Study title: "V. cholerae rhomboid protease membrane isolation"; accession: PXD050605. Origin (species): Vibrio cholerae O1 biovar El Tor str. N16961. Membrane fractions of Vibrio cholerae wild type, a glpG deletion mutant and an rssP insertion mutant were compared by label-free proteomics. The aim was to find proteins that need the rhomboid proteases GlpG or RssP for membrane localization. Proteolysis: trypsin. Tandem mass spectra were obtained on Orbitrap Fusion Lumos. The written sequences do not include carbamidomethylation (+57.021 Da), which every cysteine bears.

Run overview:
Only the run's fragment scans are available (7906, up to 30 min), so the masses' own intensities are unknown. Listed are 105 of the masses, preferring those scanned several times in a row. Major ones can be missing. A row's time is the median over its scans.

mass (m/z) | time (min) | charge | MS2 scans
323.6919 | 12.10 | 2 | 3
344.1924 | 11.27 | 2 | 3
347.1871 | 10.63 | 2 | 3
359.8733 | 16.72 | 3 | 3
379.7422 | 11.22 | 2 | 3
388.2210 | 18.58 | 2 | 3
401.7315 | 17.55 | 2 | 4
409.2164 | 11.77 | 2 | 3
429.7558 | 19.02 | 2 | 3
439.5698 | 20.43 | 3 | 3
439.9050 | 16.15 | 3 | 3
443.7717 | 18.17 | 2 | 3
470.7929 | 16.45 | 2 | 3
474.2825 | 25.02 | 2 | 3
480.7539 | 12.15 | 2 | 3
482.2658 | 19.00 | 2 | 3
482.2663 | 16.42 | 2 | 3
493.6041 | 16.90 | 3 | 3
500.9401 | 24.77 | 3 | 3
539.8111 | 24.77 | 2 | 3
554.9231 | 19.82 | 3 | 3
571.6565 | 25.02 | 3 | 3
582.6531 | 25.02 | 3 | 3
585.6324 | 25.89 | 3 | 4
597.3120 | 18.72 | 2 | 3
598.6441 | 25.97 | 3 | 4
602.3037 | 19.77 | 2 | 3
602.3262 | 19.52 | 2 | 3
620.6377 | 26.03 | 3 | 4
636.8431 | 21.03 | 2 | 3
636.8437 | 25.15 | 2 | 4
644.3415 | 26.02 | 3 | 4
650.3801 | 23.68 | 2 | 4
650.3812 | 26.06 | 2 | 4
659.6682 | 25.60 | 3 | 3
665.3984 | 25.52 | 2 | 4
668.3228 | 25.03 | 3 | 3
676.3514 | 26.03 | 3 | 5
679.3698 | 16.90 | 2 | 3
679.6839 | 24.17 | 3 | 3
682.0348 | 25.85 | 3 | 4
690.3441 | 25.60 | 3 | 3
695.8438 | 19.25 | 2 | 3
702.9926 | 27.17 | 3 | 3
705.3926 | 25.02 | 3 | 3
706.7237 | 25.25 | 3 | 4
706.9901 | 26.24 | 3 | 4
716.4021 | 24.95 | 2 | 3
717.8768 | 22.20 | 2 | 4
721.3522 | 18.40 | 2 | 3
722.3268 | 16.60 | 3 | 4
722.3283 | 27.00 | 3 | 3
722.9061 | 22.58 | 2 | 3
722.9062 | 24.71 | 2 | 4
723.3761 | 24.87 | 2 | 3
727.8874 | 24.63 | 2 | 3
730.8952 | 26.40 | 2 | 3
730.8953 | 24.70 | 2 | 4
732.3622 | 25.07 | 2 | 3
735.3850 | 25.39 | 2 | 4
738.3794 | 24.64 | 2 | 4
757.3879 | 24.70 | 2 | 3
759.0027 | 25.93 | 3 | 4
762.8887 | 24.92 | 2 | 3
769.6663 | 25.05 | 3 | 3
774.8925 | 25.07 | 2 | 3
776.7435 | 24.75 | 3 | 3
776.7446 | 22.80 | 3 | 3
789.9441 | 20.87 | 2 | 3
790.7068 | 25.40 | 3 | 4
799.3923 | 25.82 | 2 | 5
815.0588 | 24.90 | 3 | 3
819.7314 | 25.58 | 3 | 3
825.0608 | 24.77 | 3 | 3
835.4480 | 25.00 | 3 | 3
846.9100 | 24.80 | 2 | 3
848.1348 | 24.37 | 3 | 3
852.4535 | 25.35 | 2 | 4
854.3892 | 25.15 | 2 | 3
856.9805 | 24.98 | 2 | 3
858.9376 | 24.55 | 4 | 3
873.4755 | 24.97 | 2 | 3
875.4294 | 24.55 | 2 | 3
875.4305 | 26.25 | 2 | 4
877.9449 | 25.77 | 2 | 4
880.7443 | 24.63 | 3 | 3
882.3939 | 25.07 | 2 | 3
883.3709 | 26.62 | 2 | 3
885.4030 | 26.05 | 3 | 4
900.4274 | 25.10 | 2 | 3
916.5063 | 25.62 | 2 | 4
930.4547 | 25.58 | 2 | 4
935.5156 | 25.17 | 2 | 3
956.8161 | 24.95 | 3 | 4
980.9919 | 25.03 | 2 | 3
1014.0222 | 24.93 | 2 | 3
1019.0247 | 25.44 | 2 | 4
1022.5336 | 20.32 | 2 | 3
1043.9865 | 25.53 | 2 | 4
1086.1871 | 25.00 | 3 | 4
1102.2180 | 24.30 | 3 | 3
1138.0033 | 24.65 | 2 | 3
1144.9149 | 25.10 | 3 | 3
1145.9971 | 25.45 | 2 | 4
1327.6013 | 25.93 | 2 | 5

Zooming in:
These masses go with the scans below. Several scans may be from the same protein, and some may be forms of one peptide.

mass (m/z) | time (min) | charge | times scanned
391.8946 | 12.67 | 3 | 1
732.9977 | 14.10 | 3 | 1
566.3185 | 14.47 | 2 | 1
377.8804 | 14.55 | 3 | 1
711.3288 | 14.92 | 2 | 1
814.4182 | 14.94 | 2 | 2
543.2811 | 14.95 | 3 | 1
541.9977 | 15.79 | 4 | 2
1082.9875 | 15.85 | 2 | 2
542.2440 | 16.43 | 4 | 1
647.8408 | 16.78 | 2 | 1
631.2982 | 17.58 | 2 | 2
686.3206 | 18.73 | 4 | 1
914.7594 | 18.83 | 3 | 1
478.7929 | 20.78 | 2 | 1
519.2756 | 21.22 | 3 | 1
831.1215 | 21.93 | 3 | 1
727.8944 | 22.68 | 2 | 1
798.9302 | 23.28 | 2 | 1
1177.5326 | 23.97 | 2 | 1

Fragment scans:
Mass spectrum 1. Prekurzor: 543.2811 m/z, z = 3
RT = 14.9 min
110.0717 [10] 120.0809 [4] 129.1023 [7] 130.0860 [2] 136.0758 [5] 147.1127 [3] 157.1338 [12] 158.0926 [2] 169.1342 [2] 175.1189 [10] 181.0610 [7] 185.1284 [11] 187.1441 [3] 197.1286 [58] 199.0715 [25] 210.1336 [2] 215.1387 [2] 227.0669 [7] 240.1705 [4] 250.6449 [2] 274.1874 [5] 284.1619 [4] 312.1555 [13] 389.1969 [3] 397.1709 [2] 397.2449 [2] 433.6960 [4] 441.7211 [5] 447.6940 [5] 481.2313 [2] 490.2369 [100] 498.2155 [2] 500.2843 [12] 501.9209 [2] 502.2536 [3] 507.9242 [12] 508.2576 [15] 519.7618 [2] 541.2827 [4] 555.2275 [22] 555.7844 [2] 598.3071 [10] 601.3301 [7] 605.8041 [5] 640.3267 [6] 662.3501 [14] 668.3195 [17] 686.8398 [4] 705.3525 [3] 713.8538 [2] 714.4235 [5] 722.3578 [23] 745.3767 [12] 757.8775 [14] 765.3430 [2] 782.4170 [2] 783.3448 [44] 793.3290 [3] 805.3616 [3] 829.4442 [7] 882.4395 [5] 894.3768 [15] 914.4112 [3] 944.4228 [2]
Proposed peptide: LAAGQDDKDITPEVR (almost certain, 99%)
Source protein: Phospholipid/glycerol acyltransferase domain-containing protein (VC_A0921, Q9KL28)
Interpreted peaks: {"y13++": 722.3578, "y14++": 757.8775, "a2+": 157.1338, "y4+": 500.2843, "b2+": 185.1284, "y1+": 175.1189, "y5+": 601.3301, "y7+": 829.4442, "y2+": 274.1874, "y12++": 686.8398, "y4++": 250.6449, "y1-NH3+": 158.0926}

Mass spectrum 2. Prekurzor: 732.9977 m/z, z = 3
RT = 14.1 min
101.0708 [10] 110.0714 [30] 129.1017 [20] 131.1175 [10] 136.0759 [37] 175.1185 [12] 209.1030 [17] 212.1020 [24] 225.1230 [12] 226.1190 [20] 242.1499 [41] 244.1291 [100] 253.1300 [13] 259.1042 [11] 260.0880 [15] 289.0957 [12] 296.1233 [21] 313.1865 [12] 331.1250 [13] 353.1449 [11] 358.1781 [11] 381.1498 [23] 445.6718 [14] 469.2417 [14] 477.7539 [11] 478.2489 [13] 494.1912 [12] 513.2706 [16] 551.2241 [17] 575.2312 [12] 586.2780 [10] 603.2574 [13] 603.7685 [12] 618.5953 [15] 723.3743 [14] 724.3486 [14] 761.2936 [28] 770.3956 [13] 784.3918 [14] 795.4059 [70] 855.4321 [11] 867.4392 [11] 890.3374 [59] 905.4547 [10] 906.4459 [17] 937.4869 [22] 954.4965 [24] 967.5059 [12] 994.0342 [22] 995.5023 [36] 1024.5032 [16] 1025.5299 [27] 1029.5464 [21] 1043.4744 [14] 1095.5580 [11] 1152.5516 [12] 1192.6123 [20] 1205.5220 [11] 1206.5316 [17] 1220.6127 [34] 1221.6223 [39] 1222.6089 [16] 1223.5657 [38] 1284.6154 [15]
Proposed peptide: no confident match

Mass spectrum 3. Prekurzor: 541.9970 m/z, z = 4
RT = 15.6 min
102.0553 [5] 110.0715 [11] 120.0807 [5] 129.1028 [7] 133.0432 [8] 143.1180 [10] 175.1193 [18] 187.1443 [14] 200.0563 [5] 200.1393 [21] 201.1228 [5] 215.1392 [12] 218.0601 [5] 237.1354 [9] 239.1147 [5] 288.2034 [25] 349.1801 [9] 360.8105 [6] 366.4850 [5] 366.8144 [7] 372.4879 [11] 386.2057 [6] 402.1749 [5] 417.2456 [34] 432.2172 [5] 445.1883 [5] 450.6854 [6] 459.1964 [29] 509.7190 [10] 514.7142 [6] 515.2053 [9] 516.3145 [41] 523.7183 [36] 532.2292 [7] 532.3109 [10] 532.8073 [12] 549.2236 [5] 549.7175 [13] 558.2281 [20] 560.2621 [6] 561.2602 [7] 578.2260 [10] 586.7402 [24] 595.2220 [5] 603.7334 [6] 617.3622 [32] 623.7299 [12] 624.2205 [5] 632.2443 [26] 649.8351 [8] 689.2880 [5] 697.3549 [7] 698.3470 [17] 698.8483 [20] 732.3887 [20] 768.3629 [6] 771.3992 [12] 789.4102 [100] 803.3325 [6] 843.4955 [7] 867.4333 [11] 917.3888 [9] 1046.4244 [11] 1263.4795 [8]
Proposed peptide: VHAHDENNECGIGDTVEIR (almost certain, 99%)
Source protein: Small ribosomal subunit protein uS17 (rpsQ, Q9KNZ3)
Interpreted peaks: {"y7+": 789.4102, "y4+": 516.3145, "b9++": 523.7183, "y3+": 417.2456, "y5+": 617.3622, "b8++": 459.1964, "b11++": 632.2443, "y2+": 288.2034, "y6+": 732.3887, "y1+": 175.1193, "y7-H2O+": 771.3992, "b11-NH3++": 623.7299, "H immonium": 110.0715, "b9+": 1046.4244, "b9-NH3++": 515.2053, "b2+": 237.1354, "b8+": 917.3888, "C(cam) immonium": 133.0432, "b11+": 1263.4795, "y7-H2O++": 386.2057, "b9-H2O++": 514.7142, "b8-NH3++": 450.6854, "b5+": 560.2621, "b10++": 603.7334, "b7++": 402.1749, "E immonium": 102.0553, "b10-NH3++": 595.2220, "internal TV": 201.1228, "internal CG": 218.0601}

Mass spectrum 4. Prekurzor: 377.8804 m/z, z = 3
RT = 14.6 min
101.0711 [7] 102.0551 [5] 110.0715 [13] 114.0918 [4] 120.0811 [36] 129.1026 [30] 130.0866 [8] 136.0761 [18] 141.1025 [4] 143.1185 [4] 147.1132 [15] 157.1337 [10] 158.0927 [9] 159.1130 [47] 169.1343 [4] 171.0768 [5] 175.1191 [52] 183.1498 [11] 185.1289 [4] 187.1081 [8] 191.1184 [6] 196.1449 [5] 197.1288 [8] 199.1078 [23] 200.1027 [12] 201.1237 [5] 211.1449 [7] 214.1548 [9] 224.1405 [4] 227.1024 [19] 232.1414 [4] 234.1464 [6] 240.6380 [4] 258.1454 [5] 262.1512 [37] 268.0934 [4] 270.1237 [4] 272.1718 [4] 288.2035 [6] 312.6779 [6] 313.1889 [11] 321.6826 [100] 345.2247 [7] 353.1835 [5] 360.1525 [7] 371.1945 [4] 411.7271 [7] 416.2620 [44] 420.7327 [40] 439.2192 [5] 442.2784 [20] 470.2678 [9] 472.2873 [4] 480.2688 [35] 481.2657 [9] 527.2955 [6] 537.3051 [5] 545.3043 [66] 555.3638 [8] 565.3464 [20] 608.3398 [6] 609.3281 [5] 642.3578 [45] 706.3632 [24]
Proposed peptide: LAQLPEPAHR (almost certain, 99%)
Source protein: Phospholipid/glycerol acyltransferase domain-containing protein (VC_A0921, Q9KL28)
Interpreted peaks: {"y1+": 175.1191, "y4+": 480.2688, "y6+": 706.3632, "H immonium": 110.0715, "b3+": 313.1889, "a2+": 157.1337, "y1-NH3+": 158.0927, "Q immonium": 101.0711, "E immonium": 102.0551, "b2+": 185.1289, "y4++": 240.6380}

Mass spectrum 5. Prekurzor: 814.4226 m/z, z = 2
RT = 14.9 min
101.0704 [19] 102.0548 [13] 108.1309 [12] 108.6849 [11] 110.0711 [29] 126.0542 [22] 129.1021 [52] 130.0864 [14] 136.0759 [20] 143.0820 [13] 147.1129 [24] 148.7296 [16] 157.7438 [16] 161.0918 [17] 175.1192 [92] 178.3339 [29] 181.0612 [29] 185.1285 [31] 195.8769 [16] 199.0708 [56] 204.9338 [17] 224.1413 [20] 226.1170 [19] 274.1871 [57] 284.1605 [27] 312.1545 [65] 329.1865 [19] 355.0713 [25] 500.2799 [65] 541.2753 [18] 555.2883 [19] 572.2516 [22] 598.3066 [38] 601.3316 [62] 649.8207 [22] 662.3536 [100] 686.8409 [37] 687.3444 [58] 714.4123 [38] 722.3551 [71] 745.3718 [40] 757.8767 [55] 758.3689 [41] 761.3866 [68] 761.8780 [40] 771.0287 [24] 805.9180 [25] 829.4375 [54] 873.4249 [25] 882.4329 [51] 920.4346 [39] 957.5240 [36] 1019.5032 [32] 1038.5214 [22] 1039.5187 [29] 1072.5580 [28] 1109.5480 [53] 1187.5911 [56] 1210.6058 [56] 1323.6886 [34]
Same neutral mass as scan 1, at another charge and at about the same time. The peaks in common include that scan's y1+, y2+, y4+, y5+, y7+, y12++, y13++ and y14++.
Proposed peptide: LAAGQDDKDITPEVR (highly likely, 90%)
Source protein: Phospholipid/glycerol acyltransferase domain-containing protein (VC_A0921, Q9KL28)
Interpreted peaks: {"y1+": 175.1192, "y13++": 722.3551, "y4+": 500.2799, "y5+": 601.3316, "y12++ isotope": 687.3444, "y2+": 274.1871, "y10+": 1187.5911, "y14++": 757.8767, "y7+": 829.4375, "y6+": 714.4123, "y12++": 686.8409, "y8+": 957.5240, "b2+": 185.1285, "y9+": 1072.5580, "y11-NH3++": 649.8207, "Q immonium": 101.0704, "E immonium": 102.0548}

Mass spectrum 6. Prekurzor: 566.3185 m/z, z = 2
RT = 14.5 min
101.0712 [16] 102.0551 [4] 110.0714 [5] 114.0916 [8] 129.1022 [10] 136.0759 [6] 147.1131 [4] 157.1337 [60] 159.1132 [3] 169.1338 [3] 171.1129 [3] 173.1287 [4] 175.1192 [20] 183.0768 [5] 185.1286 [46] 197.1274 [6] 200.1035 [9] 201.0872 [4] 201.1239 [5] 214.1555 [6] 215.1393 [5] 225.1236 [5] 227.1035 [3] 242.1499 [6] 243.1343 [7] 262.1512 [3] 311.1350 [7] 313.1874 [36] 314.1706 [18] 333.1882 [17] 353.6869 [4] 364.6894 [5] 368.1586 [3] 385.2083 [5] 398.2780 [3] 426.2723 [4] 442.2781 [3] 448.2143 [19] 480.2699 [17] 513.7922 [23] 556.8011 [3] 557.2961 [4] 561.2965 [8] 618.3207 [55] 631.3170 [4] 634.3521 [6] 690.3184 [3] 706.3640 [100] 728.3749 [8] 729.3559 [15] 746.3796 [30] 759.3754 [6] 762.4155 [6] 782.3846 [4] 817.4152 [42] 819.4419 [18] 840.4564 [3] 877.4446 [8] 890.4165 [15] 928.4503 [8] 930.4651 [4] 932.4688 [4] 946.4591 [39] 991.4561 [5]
Same neutral mass as scan 4, in a different charge state and at about the same time. Recurring here: scan 4's b2+, b3+, y1+, y4+ and y6+.
Proposed peptide: LAQLPEPAHR (almost certain, 99%)
Source protein: Phospholipid/glycerol acyltransferase domain-containing protein (VC_A0921, Q9KL28)
Interpreted peaks: {"y6+": 706.3640, "a2+": 157.1337, "b2+": 185.1286, "b3+": 313.1874, "y1+": 175.1192, "y7+": 819.4419, "y4+": 480.2699, "Q immonium": 101.0712, "b6-H2O+": 634.3521, "H immonium": 110.0714, "y6++": 353.6869, "E immonium": 102.0551, "b4+": 426.2723, "a4+": 398.2780}
Likely interfering peptide: ALEAQGIDASR [z=2] - y2+ 262.1512, b3+ 314.1706, y3+ 333.1882, b4+ 385.2083, y4+ 448.2143, y5+ 561.2965, y6+ 618.3207, y7+ 746.3796, y8+ 817.4152, y9+ 946.4591

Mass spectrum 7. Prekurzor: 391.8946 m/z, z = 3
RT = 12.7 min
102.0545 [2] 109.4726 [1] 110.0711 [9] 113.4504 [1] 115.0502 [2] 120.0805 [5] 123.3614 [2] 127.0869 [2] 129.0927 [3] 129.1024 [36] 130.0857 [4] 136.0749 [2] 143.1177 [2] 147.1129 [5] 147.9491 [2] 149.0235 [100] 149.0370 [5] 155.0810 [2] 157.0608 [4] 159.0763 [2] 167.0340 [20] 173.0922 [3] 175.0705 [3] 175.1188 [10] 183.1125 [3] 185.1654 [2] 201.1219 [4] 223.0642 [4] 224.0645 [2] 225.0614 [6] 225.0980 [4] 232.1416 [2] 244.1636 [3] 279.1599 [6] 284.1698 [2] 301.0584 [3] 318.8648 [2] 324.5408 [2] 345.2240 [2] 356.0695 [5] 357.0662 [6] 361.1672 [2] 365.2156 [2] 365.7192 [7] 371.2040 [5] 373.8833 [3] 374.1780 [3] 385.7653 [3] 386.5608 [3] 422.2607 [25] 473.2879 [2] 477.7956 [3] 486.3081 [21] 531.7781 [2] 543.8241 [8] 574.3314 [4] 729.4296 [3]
Proposed peptide: SDKIRTQLGR (almost certain, 99%)
Source protein: Small ribosomal subunit protein uS17 (rpsQ, Q9KNZ3)
Interpreted peaks: {"y7++": 422.2607, "y8++": 486.3081, "y1+": 175.1188, "y9++": 543.8241, "y6++": 365.7192, "y5+": 574.3314, "y8-NH3++": 477.7956, "a2+": 175.0705, "y4+": 473.2879, "y2+": 232.1416, "y3+": 345.2240, "y8+++": 324.5408}

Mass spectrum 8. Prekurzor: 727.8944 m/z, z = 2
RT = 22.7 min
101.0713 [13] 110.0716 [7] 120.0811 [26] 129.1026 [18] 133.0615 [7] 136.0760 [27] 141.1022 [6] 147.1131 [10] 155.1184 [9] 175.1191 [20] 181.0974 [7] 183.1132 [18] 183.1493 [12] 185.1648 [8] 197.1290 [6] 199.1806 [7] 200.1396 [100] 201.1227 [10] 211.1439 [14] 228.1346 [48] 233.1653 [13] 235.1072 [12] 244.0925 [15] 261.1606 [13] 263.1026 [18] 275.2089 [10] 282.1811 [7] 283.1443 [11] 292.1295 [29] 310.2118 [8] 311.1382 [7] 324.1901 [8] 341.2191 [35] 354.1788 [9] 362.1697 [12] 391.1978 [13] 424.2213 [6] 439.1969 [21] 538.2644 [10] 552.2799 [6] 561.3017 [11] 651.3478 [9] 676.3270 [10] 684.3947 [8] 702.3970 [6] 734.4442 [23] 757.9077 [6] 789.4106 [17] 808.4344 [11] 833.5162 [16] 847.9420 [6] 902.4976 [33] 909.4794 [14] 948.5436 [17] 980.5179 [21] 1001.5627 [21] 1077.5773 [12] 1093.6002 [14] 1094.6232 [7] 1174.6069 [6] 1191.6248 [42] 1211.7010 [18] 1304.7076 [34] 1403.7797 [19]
Proposed peptide: DQPLVLLDSAVER (highly likely, 90%)
Source protein: Multidrug efflux RND transporter periplasmic adaptor subunit VexA (vexA, A0A7Z7Y9F2)
Interpreted peaks: {"y8+": 902.4976, "y9+": 1001.5627, "y1+": 175.1191, "y11+": 1211.7010, "y7+": 789.4106, "b2+": 244.0925, "Q immonium": 101.0713, "y5+": 561.3017, "y6+": 676.3270}

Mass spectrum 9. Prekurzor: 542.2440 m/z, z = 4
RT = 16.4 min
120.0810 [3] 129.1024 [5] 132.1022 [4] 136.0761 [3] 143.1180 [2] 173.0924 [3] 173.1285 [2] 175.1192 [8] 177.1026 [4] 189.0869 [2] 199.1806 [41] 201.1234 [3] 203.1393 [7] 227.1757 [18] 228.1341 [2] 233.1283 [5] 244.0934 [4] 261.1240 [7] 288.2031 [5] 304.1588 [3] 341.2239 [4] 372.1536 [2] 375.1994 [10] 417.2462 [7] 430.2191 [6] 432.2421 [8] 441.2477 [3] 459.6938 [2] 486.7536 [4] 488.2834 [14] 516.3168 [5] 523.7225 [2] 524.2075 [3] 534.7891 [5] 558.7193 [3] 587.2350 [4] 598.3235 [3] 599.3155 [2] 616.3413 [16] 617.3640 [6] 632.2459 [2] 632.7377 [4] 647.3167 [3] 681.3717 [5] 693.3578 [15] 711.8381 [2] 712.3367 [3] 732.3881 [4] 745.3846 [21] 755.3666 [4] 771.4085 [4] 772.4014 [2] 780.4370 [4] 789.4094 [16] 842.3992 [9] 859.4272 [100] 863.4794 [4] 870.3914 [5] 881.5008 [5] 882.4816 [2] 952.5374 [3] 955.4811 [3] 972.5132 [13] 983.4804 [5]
Proposed peptide: VHAHDENN(deam)ECGIGDTVEIR (about even, 45%); VHAHDEN(deam)NECGIGDTVEIR (about even, 40%)
Source protein: Small ribosomal subunit protein uS17 (rpsQ, Q9KNZ3)
Interpreted peaks (top candidate): {"y7+": 789.4094, "y1+": 175.1192, "y3+": 417.2462, "y5+": 617.3640, "y2+": 288.2031, "y4+": 516.3168, "b11++": 632.7377, "y7-H2O+": 771.4085, "y6+": 732.3881, "b9++": 524.2075, "b8++": 459.6938}

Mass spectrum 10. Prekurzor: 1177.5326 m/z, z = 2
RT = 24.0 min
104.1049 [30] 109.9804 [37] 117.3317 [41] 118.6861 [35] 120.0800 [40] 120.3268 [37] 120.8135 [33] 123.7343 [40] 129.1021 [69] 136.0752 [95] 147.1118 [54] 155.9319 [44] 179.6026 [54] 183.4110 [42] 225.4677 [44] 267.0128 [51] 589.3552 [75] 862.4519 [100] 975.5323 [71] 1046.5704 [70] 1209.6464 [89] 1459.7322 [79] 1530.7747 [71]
Proposed peptide: ESYDEAEASYYALSADIESLK (highly likely, 90%)
Source protein: Multidrug efflux RND transporter periplasmic adaptor subunit VexA (vexA, A0A7Z7Y9F2)
Interpreted peaks: {"y8+": 862.4519, "Y immonium": 136.0752, "y11+": 1209.6464, "y13+": 1459.7322, "y5+": 589.3552, "y9+": 975.5323, "y14+": 1530.7747, "y10+": 1046.5704, "y1-H2O+": 129.1021, "y1+": 147.1118}

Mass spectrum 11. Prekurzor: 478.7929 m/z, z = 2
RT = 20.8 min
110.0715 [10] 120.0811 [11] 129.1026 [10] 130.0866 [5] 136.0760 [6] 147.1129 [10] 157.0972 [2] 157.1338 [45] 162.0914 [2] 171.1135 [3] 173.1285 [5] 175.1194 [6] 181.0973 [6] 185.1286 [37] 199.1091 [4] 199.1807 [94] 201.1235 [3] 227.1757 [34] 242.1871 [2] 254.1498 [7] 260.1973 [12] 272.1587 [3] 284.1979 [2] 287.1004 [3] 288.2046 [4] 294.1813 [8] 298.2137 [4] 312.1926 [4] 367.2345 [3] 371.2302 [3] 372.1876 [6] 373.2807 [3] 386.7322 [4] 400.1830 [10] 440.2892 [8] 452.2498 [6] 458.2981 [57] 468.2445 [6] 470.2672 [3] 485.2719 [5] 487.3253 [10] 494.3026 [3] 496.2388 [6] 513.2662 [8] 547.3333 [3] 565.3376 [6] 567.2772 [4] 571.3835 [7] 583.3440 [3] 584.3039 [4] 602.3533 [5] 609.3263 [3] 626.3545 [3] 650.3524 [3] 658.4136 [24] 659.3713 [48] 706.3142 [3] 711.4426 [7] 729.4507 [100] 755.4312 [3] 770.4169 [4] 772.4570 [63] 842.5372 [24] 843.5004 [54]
Proposed peptide: IAIGDNLLK (almost certain, 99%)
Source protein: Phospholipid/glycerol acyltransferase domain-containing protein (VC_A0921, Q9KL28)
Interpreted peaks: {"y7+": 772.4570, "y8+": 843.5004, "y6+": 659.3713, "a2+": 157.1338, "b2+": 185.1286, "y2+": 260.1973, "internal IGDN": 400.1830, "y1+": 147.1129, "y1-H2O+": 129.1026, "y4+": 487.3253, "b5-H2O+": 452.2498, "y1-NH3+": 130.0866, "y5+": 602.3533, "b6-NH3+": 567.2772, "b3+": 298.2137, "b6+": 584.3039, "y7++": 386.7322, "y7-NH3+": 755.4312, "internal GDN": 287.1004, "y3+": 373.2807, "b5+": 470.2672, "y2-H2O+": 242.1871}
Likely interfering peptide: ILASLPTIK [z=2] - b2+ 227.1757, y4+ 458.2981, y5+ 571.3835, y6+ 658.4136, y7+ 729.4507, y8+ 842.5372

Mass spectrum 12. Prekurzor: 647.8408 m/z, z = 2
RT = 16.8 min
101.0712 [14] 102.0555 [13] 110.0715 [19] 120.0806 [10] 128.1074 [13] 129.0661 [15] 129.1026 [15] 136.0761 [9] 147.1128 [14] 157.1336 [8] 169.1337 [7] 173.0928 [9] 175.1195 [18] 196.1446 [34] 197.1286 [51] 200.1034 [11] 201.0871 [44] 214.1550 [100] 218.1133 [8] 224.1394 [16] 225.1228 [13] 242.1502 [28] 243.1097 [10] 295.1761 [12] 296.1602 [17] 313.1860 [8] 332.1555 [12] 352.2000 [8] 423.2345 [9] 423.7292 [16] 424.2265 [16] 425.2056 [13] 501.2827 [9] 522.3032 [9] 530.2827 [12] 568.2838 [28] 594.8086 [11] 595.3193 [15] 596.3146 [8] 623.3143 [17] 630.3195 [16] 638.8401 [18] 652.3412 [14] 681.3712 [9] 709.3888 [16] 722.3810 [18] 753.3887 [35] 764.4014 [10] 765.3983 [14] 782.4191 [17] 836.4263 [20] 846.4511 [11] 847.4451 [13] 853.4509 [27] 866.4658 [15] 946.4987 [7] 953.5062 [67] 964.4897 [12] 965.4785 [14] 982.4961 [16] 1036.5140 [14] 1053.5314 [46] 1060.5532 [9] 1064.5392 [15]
Proposed peptide: QIAEATLHVNQA (almost certain, 99%)
Source protein: Ribosome hibernation promoting factor (VC_2530, H9L4N9)
Interpreted peaks: {"a2+": 214.1550, "y10+": 1053.5314, "y2-NH3+": 201.0871, "b2+": 242.1502, "y5+": 568.2838, "y8+": 853.4509, "y8-NH3+": 836.4263, "H immonium": 110.0715, "prec-H2O++": 638.8401, "b3-NH3+": 296.1602, "y7+": 782.4191, "b7-H2O+": 709.3888, "b2-H2O+": 224.1394, "y9+": 982.4961, "b8-H2O++ isotope": 424.2265, "b8-H2O++": 423.7292, "y9-NH3+": 965.4785, "y10-NH3+": 1036.5140, "a1+": 101.0712, "b2-NH3+": 225.1228, "b4-NH3+": 425.2056, "E immonium": 102.0555, "b10-H2O++": 530.2827, "y9-H2O+": 964.4897, "b3-H2O+": 295.1761, "y3+": 332.1555, "y2-H2O+": 200.1034, "b11-NH3++": 594.8086, "b8-H2O+": 846.4511, "internal NQ": 243.1097, "y7-H2O+": 764.4014, "internal AT": 173.0928, "internal ATLH": 423.2345, "b10-NH3+": 1060.5532, "y6+": 681.3712, "b3+": 313.1860, "internal TLH": 352.2000, "y2+": 218.1133, "b9-NH3+": 946.4987}

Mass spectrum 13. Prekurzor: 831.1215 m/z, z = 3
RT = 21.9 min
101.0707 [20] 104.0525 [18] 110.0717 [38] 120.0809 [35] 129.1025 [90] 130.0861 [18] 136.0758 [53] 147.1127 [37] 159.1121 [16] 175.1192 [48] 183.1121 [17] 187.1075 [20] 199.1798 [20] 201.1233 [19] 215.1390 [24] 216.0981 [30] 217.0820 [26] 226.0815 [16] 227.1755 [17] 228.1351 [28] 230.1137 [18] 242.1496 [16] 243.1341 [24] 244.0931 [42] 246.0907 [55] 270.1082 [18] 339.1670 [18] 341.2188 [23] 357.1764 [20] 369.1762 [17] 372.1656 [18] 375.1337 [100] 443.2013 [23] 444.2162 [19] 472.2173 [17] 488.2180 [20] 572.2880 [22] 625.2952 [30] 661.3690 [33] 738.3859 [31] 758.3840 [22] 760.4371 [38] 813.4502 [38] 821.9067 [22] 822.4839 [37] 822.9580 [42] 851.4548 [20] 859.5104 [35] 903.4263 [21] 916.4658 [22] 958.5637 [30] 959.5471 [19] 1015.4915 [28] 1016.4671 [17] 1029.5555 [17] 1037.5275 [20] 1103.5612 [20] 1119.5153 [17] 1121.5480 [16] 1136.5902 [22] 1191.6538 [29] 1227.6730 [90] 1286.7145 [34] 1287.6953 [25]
Proposed peptide: SESIAHILEGVKPGDVVVTTGQVR (almost certain, 99%)
Source protein: Multidrug efflux RND transporter periplasmic adaptor subunit VexA (vexA, A0A7Z7Y9F2)
Interpreted peaks: {"y12+": 1227.6730, "y1+": 175.1192, "y7+": 760.4371, "H immonium": 110.0717, "y8+": 859.5104, "y6+": 661.3690, "b7+": 738.3859, "y9+": 958.5637, "b6+": 625.2952, "b2+": 217.0820, "b11+": 1136.5902, "b15-H2O++": 758.3840, "b10+": 1037.5275, "Q immonium": 101.0707, "b8+": 851.4548, "internal PGD": 270.1082, "y20-NH3++": 1029.5555, "internal PGDV": 369.1762}

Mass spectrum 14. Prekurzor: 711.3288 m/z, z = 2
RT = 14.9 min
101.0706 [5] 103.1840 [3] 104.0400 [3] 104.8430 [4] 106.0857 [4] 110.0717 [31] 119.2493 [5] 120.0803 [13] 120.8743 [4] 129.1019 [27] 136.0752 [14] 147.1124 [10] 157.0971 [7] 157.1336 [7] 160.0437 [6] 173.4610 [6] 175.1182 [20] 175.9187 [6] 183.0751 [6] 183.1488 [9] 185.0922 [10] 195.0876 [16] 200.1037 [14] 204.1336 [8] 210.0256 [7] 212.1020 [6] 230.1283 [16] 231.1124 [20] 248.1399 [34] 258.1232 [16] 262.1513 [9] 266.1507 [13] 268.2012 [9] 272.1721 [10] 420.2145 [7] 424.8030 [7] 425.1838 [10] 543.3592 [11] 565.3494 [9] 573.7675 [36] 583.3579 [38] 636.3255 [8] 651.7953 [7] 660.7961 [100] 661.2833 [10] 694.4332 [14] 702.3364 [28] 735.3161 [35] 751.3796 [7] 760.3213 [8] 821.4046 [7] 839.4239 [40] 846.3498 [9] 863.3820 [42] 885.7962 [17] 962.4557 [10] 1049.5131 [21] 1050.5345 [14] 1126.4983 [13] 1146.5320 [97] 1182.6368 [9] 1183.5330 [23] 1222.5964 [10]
Proposed peptide: QFPSVQGQQCSR (highly likely, 90%)
Source protein: CinA-like protein (VC_1252, Q9KSK4)
Interpreted peaks: {"y10+": 1146.5320, "y7+": 863.3820, "y10++": 573.7675, "y6+": 735.3161, "a2+": 248.1399, "prec-H2O++": 702.3364, "y1+": 175.1182, "b2-H2O+": 258.1232, "F immonium": 120.0803, "y5-NH3+": 661.2833, "y8+": 962.4557, "y2+": 262.1513, "y7-NH3+": 846.3498, "a1+": 101.0706}

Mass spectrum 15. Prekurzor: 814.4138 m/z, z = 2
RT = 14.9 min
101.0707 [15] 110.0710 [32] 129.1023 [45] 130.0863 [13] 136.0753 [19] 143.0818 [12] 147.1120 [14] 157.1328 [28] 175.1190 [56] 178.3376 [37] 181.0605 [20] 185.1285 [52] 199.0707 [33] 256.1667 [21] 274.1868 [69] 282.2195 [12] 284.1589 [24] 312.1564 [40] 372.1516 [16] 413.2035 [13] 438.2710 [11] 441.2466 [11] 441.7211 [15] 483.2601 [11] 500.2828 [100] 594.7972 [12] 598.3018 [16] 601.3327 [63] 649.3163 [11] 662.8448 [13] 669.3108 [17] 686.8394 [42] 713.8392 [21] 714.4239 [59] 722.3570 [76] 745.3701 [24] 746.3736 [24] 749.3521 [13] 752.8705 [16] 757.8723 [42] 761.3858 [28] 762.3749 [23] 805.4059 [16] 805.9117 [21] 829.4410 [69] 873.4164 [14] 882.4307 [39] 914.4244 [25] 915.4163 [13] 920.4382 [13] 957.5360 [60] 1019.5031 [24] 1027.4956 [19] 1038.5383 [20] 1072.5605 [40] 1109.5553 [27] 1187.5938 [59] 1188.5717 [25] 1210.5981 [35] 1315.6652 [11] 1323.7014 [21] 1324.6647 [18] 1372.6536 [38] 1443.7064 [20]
Same neutral mass as scan 1, at another charge and at about the same time. Recurring here: scan 1's y1+, y2+, y4+, y5+, y7+, y12++, y13++ and y14++.
Proposed peptide: LAAGQDDKDITPEVR (highly likely, 90%)
Source protein: Phospholipid/glycerol acyltransferase domain-containing protein (VC_A0921, Q9KL28)
Interpreted peaks: {"y4+": 500.2828, "y13++": 722.3570, "y7+": 829.4410, "y2+": 274.1868, "y5+": 601.3327, "y8+": 957.5360, "y6+": 714.4239, "y10+": 1187.5938, "y1+": 175.1190, "b2+": 185.1285, "y12++": 686.8394, "y14++": 757.8723, "y9+": 1072.5605, "y12+": 1372.6536, "a2+": 157.1328, "b9+": 914.4244, "b3+": 256.1667, "y13-NH3++": 713.8392, "prec-NH3++": 805.9117, "y13+": 1443.7064, "b10+": 1027.4956, "b13-NH3++": 669.3108, "prec-H2O++": 805.4059, "internal AGQD": 372.1516, "Q immonium": 101.0707, "y14-NH3++": 749.3521, "internal AA": 143.0818, "y11-H2O++": 649.3163, "y11+": 1315.6652, "y4-NH3+": 483.2601, "b5+": 441.2466}

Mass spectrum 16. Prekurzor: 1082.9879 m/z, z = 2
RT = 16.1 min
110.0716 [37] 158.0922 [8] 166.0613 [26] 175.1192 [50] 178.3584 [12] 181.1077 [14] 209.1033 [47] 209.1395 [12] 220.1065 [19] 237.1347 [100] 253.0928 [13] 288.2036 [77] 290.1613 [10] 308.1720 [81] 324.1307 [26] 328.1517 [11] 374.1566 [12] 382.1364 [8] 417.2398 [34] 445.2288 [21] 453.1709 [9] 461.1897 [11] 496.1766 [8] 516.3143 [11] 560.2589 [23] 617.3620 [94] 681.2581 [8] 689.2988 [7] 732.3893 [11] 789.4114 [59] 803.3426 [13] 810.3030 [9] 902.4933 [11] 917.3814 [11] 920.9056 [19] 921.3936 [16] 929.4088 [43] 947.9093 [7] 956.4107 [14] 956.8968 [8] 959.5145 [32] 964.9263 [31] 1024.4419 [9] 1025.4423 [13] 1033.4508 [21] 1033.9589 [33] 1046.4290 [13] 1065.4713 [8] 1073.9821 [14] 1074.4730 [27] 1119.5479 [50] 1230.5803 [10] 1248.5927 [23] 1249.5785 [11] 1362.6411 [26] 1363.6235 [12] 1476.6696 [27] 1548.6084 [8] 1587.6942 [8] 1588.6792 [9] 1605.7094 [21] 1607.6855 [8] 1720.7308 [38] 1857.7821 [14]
Same neutral mass as scan 3, in a different charge state and at about the same time. Recurring here: that scan's b9+, y1+, y2+, y3+, y4+, y5+, y6+ and y7+.
Proposed peptide: VHAHDENNECGIGDTVEIR (almost certain, 99%)
Source protein: Small ribosomal subunit protein uS17 (rpsQ, Q9KNZ3)
Interpreted peaks: {"b2+": 237.1347, "y5+": 617.3620, "b3+": 308.1720, "y2+": 288.2036, "y7+": 789.4114, "y1+": 175.1192, "y10+": 1119.5479, "internal HA": 209.1033, "y16++": 929.4088, "y15+": 1720.7308, "H immonium": 110.0716, "y3+": 417.2398, "y18++ isotope": 1033.9589, "y9+": 959.5145, "y17++": 964.9263, "prec-NH3++": 1074.4730, "y13+": 1476.6696, "internal AHD": 324.1307, "y12+": 1362.6411, "b5+": 560.2589, "y11+": 1248.5927, "y14+": 1605.7094, "b4+": 445.2288, "y18++": 1033.4508, "y16+": 1857.7821, "y17-NH3++": 956.4107, "internal HA-CO": 181.1077, "prec-H2O++": 1073.9821, "internal HD": 253.0928, "b7+": 803.3426, "b9+": 1046.4290, "a2+": 209.1395, "y4+": 516.3143, "y8+": 902.4933, "b8+": 917.3814, "internal HAHD": 461.1897, "y6+": 732.3893, "b3-H2O+": 290.1613, "y11-H2O+": 1230.5803, "y18-H2O++": 1024.4419, "internal AHDE": 453.1709, "y14-NH3+": 1588.6792, "internal HDEN": 496.1766, "internal HDE": 382.1364, "y14-H2O+": 1587.6942, "b14+": 1548.6084, "y1-NH3+": 158.0922, "b6+": 689.2988}

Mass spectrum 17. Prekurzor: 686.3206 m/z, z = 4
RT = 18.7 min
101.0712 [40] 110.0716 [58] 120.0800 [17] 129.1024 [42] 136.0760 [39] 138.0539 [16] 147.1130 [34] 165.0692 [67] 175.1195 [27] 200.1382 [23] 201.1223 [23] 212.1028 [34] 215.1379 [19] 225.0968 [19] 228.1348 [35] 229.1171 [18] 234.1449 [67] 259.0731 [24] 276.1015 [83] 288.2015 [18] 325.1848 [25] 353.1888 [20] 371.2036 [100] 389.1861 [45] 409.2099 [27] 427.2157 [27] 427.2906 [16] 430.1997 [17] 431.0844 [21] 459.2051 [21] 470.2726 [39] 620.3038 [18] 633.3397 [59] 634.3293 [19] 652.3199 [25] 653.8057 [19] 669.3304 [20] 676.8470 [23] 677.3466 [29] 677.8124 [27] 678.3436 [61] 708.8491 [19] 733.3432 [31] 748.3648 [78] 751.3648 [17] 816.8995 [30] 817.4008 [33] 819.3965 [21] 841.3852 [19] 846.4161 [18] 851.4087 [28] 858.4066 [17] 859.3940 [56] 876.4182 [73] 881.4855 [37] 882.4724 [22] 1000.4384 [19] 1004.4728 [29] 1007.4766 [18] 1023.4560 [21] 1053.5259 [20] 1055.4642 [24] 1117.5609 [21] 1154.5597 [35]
Proposed peptide: M(ox)QINIQGHHIDLTDSM(ox)QDYVHSK (almost certain, 99%)
Source protein: Ribosome hibernation promoting factor (VC_2530, H9L4N9)
Interpreted peaks: {"y3+": 371.2036, "b2+": 276.1015, "y6+": 748.3648, "y7+": 876.4182, "y2+": 234.1449, "y5+": 633.3397, "H immonium": 110.0716, "y7-NH3+": 859.3940, "b3+": 389.1861, "y1-H2O+": 129.1024, "Q immonium": 101.0712, "y4+": 470.2726, "Y immonium": 136.0760, "internal IN": 228.1348, "b2-CH4SO+": 212.1028, "y1+": 147.1130, "b14++ isotope": 817.4008, "b14++": 816.8995, "b15-H2O++": 851.4087, "b11++": 652.3199, "b3-CH4SO+": 325.1848, "b2-NH3+": 259.0731, "b18++": 1055.4642, "internal IN-CO": 200.1382, "internal ID-CO": 201.1223, "y8+": 1023.4560, "y3-H2O+": 353.1888, "internal HS": 225.0968, "internal LT": 215.1379, "b12++": 708.8491, "internal ID": 229.1171, "y7-NH3++": 430.1997, "y7-H2O+": 858.4066}

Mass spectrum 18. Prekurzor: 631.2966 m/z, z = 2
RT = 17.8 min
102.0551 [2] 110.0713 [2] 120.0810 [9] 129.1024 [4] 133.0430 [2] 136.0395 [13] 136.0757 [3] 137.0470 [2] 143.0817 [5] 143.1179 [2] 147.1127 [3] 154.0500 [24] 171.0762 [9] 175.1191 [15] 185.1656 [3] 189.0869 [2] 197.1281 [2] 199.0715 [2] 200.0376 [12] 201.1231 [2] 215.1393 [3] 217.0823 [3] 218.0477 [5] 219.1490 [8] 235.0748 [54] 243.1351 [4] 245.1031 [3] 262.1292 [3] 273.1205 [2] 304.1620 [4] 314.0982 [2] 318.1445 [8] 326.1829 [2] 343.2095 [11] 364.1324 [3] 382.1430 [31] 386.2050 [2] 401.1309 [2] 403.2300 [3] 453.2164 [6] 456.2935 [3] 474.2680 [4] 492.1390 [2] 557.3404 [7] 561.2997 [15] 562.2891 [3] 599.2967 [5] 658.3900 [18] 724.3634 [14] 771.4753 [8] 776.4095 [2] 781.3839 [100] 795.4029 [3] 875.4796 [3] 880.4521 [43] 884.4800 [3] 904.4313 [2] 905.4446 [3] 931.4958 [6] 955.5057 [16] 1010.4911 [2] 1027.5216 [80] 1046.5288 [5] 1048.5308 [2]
Proposed peptide: SM(ox)FVGYSAVER (almost certain, 99%)
Source protein: CinA-like protein (VC_1252, Q9KSK4)
Interpreted peaks: {"y7+": 781.3839, "y9+": 1027.5216, "b2+": 235.0748, "y8+": 880.4521, "b3+": 382.1430, "y1+": 175.1191, "y5+": 561.2997, "y6+": 724.3634, "b2-CH4SO+": 171.0762, "F immonium": 120.0810, "b3-CH4SO+": 318.1445, "prec-CH4SO++": 599.2967, "y2+": 304.1620, "y4+": 474.2680, "Y immonium": 136.0757, "y3+": 403.2300, "b3-H2O+": 364.1324, "y3-NH3+": 386.2050, "y9-NH3+": 1010.4911, "E immonium": 102.0551}

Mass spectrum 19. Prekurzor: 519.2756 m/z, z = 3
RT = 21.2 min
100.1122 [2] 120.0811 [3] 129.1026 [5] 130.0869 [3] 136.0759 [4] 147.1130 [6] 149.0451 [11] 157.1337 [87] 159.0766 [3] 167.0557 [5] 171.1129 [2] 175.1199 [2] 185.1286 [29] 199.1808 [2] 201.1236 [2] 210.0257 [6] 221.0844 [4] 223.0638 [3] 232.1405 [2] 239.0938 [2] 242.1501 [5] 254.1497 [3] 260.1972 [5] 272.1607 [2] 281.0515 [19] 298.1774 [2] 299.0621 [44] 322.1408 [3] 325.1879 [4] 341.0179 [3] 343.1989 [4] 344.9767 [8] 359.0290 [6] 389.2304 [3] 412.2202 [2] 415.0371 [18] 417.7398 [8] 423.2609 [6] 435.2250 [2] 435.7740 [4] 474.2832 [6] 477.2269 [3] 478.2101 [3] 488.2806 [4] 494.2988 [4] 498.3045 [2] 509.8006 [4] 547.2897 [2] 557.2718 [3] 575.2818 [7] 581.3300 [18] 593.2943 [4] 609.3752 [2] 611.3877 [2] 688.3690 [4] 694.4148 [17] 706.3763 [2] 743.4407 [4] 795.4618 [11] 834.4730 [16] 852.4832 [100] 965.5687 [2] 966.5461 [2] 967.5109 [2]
Proposed peptide: EMMKALGTLSAYIK (highly likely, 90%)
Source protein: Phospholipid/glycerol acyltransferase domain-containing protein (VC_A0921, Q9KL28)
Interpreted peaks: {"y8+": 852.4832, "y5+": 581.3300, "y6+": 694.4148, "y8-H2O+": 834.4730, "y7+": 795.4618, "y8-H2O++": 417.7398, "y1+": 147.1130, "y3+": 423.2609, "y9-H2O++": 474.2832, "y2+": 260.1972, "internal ALG": 242.1501, "y1-H2O+": 129.1026, "y4+": 494.2988, "y10-H2O++": 509.8006, "Y immonium": 136.0759, "internal ALGT": 343.1989, "internal LGT-H2O": 254.1497, "y7-H2O++": 389.2304, "internal SAY": 322.1408, "y1-NH3+": 130.0869, "y9+": 965.5687, "internal LGT": 272.1607, "internal LSAY": 435.2250}

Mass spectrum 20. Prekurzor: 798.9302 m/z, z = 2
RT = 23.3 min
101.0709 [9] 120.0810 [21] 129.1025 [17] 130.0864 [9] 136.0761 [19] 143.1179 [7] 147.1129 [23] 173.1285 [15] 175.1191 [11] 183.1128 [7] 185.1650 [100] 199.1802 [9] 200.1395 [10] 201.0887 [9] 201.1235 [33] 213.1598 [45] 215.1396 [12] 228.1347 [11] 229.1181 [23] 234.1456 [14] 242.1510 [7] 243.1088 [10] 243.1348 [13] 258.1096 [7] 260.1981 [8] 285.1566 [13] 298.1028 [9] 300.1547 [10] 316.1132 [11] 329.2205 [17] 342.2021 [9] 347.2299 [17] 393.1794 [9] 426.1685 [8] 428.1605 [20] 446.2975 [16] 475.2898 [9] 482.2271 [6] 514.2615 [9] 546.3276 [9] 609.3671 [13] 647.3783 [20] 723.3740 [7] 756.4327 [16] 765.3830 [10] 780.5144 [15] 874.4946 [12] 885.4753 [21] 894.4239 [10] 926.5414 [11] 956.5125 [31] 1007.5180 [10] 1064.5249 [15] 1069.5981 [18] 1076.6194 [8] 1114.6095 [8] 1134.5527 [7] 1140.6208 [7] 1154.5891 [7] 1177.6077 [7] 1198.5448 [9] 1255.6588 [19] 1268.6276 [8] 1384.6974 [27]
Proposed peptide: VIEGELAEFYVLSK (almost certain, 99%)
Source protein: Lipoprotein (VC_1962, Q9KQN6)
Interpreted peaks: {"a2+": 185.1650, "b2+": 213.1598, "internal LS": 201.1235, "y8+": 956.5125, "y12+": 1384.6974, "y1+": 147.1129, "F immonium": 120.0810, "y7+": 885.4753, "y11+": 1255.6588, "Y immonium": 136.0761, "y9+": 1069.5981, "y1-H2O+": 129.1025, "y3-H2O+": 329.2205, "y3+": 347.2299, "y4+": 446.2975, "y6+": 756.4327, "internal LS-CO": 173.1285, "y2+": 234.1456, "internal IE": 243.1348, "y5+": 609.3671, "internal IE-CO": 215.1396, "internal EGE": 316.1132, "internal IEG": 300.1547, "b3+": 342.2021, "internal EGE-H2O": 298.1028, "y1-NH3+": 130.0864, "internal AE": 201.0887, "internal LS-H2O": 183.1128}

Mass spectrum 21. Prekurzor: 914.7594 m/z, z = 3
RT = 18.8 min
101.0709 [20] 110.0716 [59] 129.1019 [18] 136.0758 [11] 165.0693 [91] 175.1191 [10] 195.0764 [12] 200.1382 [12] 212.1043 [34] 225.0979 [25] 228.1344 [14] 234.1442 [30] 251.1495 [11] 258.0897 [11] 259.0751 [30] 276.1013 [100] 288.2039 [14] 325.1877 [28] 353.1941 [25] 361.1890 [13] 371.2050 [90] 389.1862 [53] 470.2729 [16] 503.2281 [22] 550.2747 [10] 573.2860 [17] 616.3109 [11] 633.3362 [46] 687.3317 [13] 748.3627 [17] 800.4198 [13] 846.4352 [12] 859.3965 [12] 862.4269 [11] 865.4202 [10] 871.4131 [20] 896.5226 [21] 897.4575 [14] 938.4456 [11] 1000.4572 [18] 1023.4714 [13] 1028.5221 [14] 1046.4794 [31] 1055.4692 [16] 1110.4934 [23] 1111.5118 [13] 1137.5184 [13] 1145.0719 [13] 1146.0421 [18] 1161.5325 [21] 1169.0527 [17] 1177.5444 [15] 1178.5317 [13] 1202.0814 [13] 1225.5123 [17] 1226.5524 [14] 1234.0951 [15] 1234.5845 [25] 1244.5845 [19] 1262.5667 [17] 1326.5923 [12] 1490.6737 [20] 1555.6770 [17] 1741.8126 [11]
Same neutral mass as scan 17, in a different charge state and at about the same time. The peaks in common include scan 17's b3+, b18++, y2+, y3+, y4+, y5+, y6+ and y8+.
Proposed peptide: M(ox)QINIQGHHIDLTDSM(ox)QDYVHSK (almost certain, 99%)
Source protein: Ribosome hibernation promoting factor (VC_2530, H9L4N9)
Interpreted peaks: {"b2+": 276.1013, "y3+": 371.2050, "H immonium": 110.0716, "b3+": 389.1862, "y5+": 633.3362, "b2-CH4SO+": 212.1043, "b18-H2O++": 1046.4794, "b2-NH3+": 259.0751, "y2+": 234.1442, "b3-CH4SO+": 325.1877, "y3-H2O+": 353.1941, "internal HS": 225.0979, "y9+": 1110.4934, "b4+": 503.2281, "y13-CH4SO+": 1490.6737, "Q immonium": 101.0709, "y1-H2O+": 129.1019, "y6+": 748.3627, "y10+": 1225.5123, "y11-CH4SO+": 1262.5667, "y4+": 470.2729, "b18++": 1055.4692, "y20++": 1177.5444, "y21++": 1234.0951, "internal IN": 228.1344, "y19-H2O++": 1111.5118, "a3+": 361.1890, "y8+": 1023.4714, "y21-CH4SO++": 1202.0814, "y7-NH3+": 859.3965, "internal IN-CO": 200.1382, "b8+": 938.4456, "b2-H2O+": 258.0897, "b5+": 616.3109, "Y immonium": 136.0758, "internal HI": 251.1495}

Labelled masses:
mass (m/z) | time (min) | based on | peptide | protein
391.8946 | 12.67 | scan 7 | SDKIRTQLGR | rpsQ
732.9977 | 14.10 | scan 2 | unknown | -
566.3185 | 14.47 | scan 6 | LAQLPEPAHR | Phospholipid/glycerol acyltransferase domain-containing protein (Q9KL28)
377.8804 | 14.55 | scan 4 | LAQLPEPAHR | Phospholipid/glycerol acyltransferase domain-containing protein (Q9KL28)
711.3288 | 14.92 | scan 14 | QFPSVQGQQCSR | CinA-like protein (Q9KSK4)
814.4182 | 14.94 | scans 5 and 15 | LAAGQDDKDITPEVR | Phospholipid/glycerol acyltransferase domain-containing protein (Q9KL28)
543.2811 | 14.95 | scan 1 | LAAGQDDKDITPEVR | Phospholipid/glycerol acyltransferase domain-containing protein (Q9KL28)
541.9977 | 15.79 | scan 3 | VHAHDENNECGIGDTVEIR | rpsQ
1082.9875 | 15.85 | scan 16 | VHAHDENNECGIGDTVEIR | rpsQ
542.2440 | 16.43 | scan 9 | VHAHDENN(deam)ECGIGDTVEIR (site uncertain) | rpsQ
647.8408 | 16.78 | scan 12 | QIAEATLHVNQA | Ribosome hibernation promoting factor (H9L4N9)
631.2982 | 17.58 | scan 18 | SM(ox)FVGYSAVER | CinA-like protein (Q9KSK4)
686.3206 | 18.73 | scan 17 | M(ox)QINIQGHHIDLTDSM(ox)QDYVHSK | Ribosome hibernation promoting factor (H9L4N9)
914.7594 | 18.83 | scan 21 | M(ox)QINIQGHHIDLTDSM(ox)QDYVHSK | Ribosome hibernation promoting factor (H9L4N9)
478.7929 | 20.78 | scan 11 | IAIGDNLLK | Phospholipid/glycerol acyltransferase domain-containing protein (Q9KL28)
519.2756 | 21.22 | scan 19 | EMMKALGTLSAYIK | Phospholipid/glycerol acyltransferase domain-containing protein (Q9KL28)
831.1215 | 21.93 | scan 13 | SESIAHILEGVKPGDVVVTTGQVR | vexA
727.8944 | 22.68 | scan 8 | DQPLVLLDSAVER | vexA
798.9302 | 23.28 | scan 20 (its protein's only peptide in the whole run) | VIEGELAEFYVLSK | Lipoprotein (Q9KQN6) (rests on one peptide)
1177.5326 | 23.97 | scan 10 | ESYDEAEASYYALSADIESLK | vexA

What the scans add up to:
- Scans 1, 4, 5, 6, 11, 15 and 19: 4 peptides of Phospholipid/glycerol acyltransferase domain-containing protein (VC_A0921, Q9KL28). These scans cover residues 140-148, 173-186, 328-342 and 349-358 of its 372 residues.
- Scans 3, 7, 9 and 16: 2 peptides of Small ribosomal subunit protein uS17 (rpsQ, Q9KNZ3). These scans cover residues 2-11 and 44-62 of its 84 residues.
- Scans 8, 10 and 13: 3 peptides of Multidrug efflux RND transporter periplasmic adaptor subunit VexA (vexA, A0A7Z7Y9F2). These scans cover residues 94-106, 138-158 and 321-344 of its 368 residues.
- Scans 12, 17 and 21: 2 peptides of Ribosome hibernation promoting factor (VC_2530, H9L4N9). These scans cover residues 1-23 and 48-59 of its 95 residues.
- Scans 14 and 18: 2 peptides of CinA-like protein (VC_1252, Q9KSK4). These scans cover residues 175-186 and 393-403 of its 415 residues.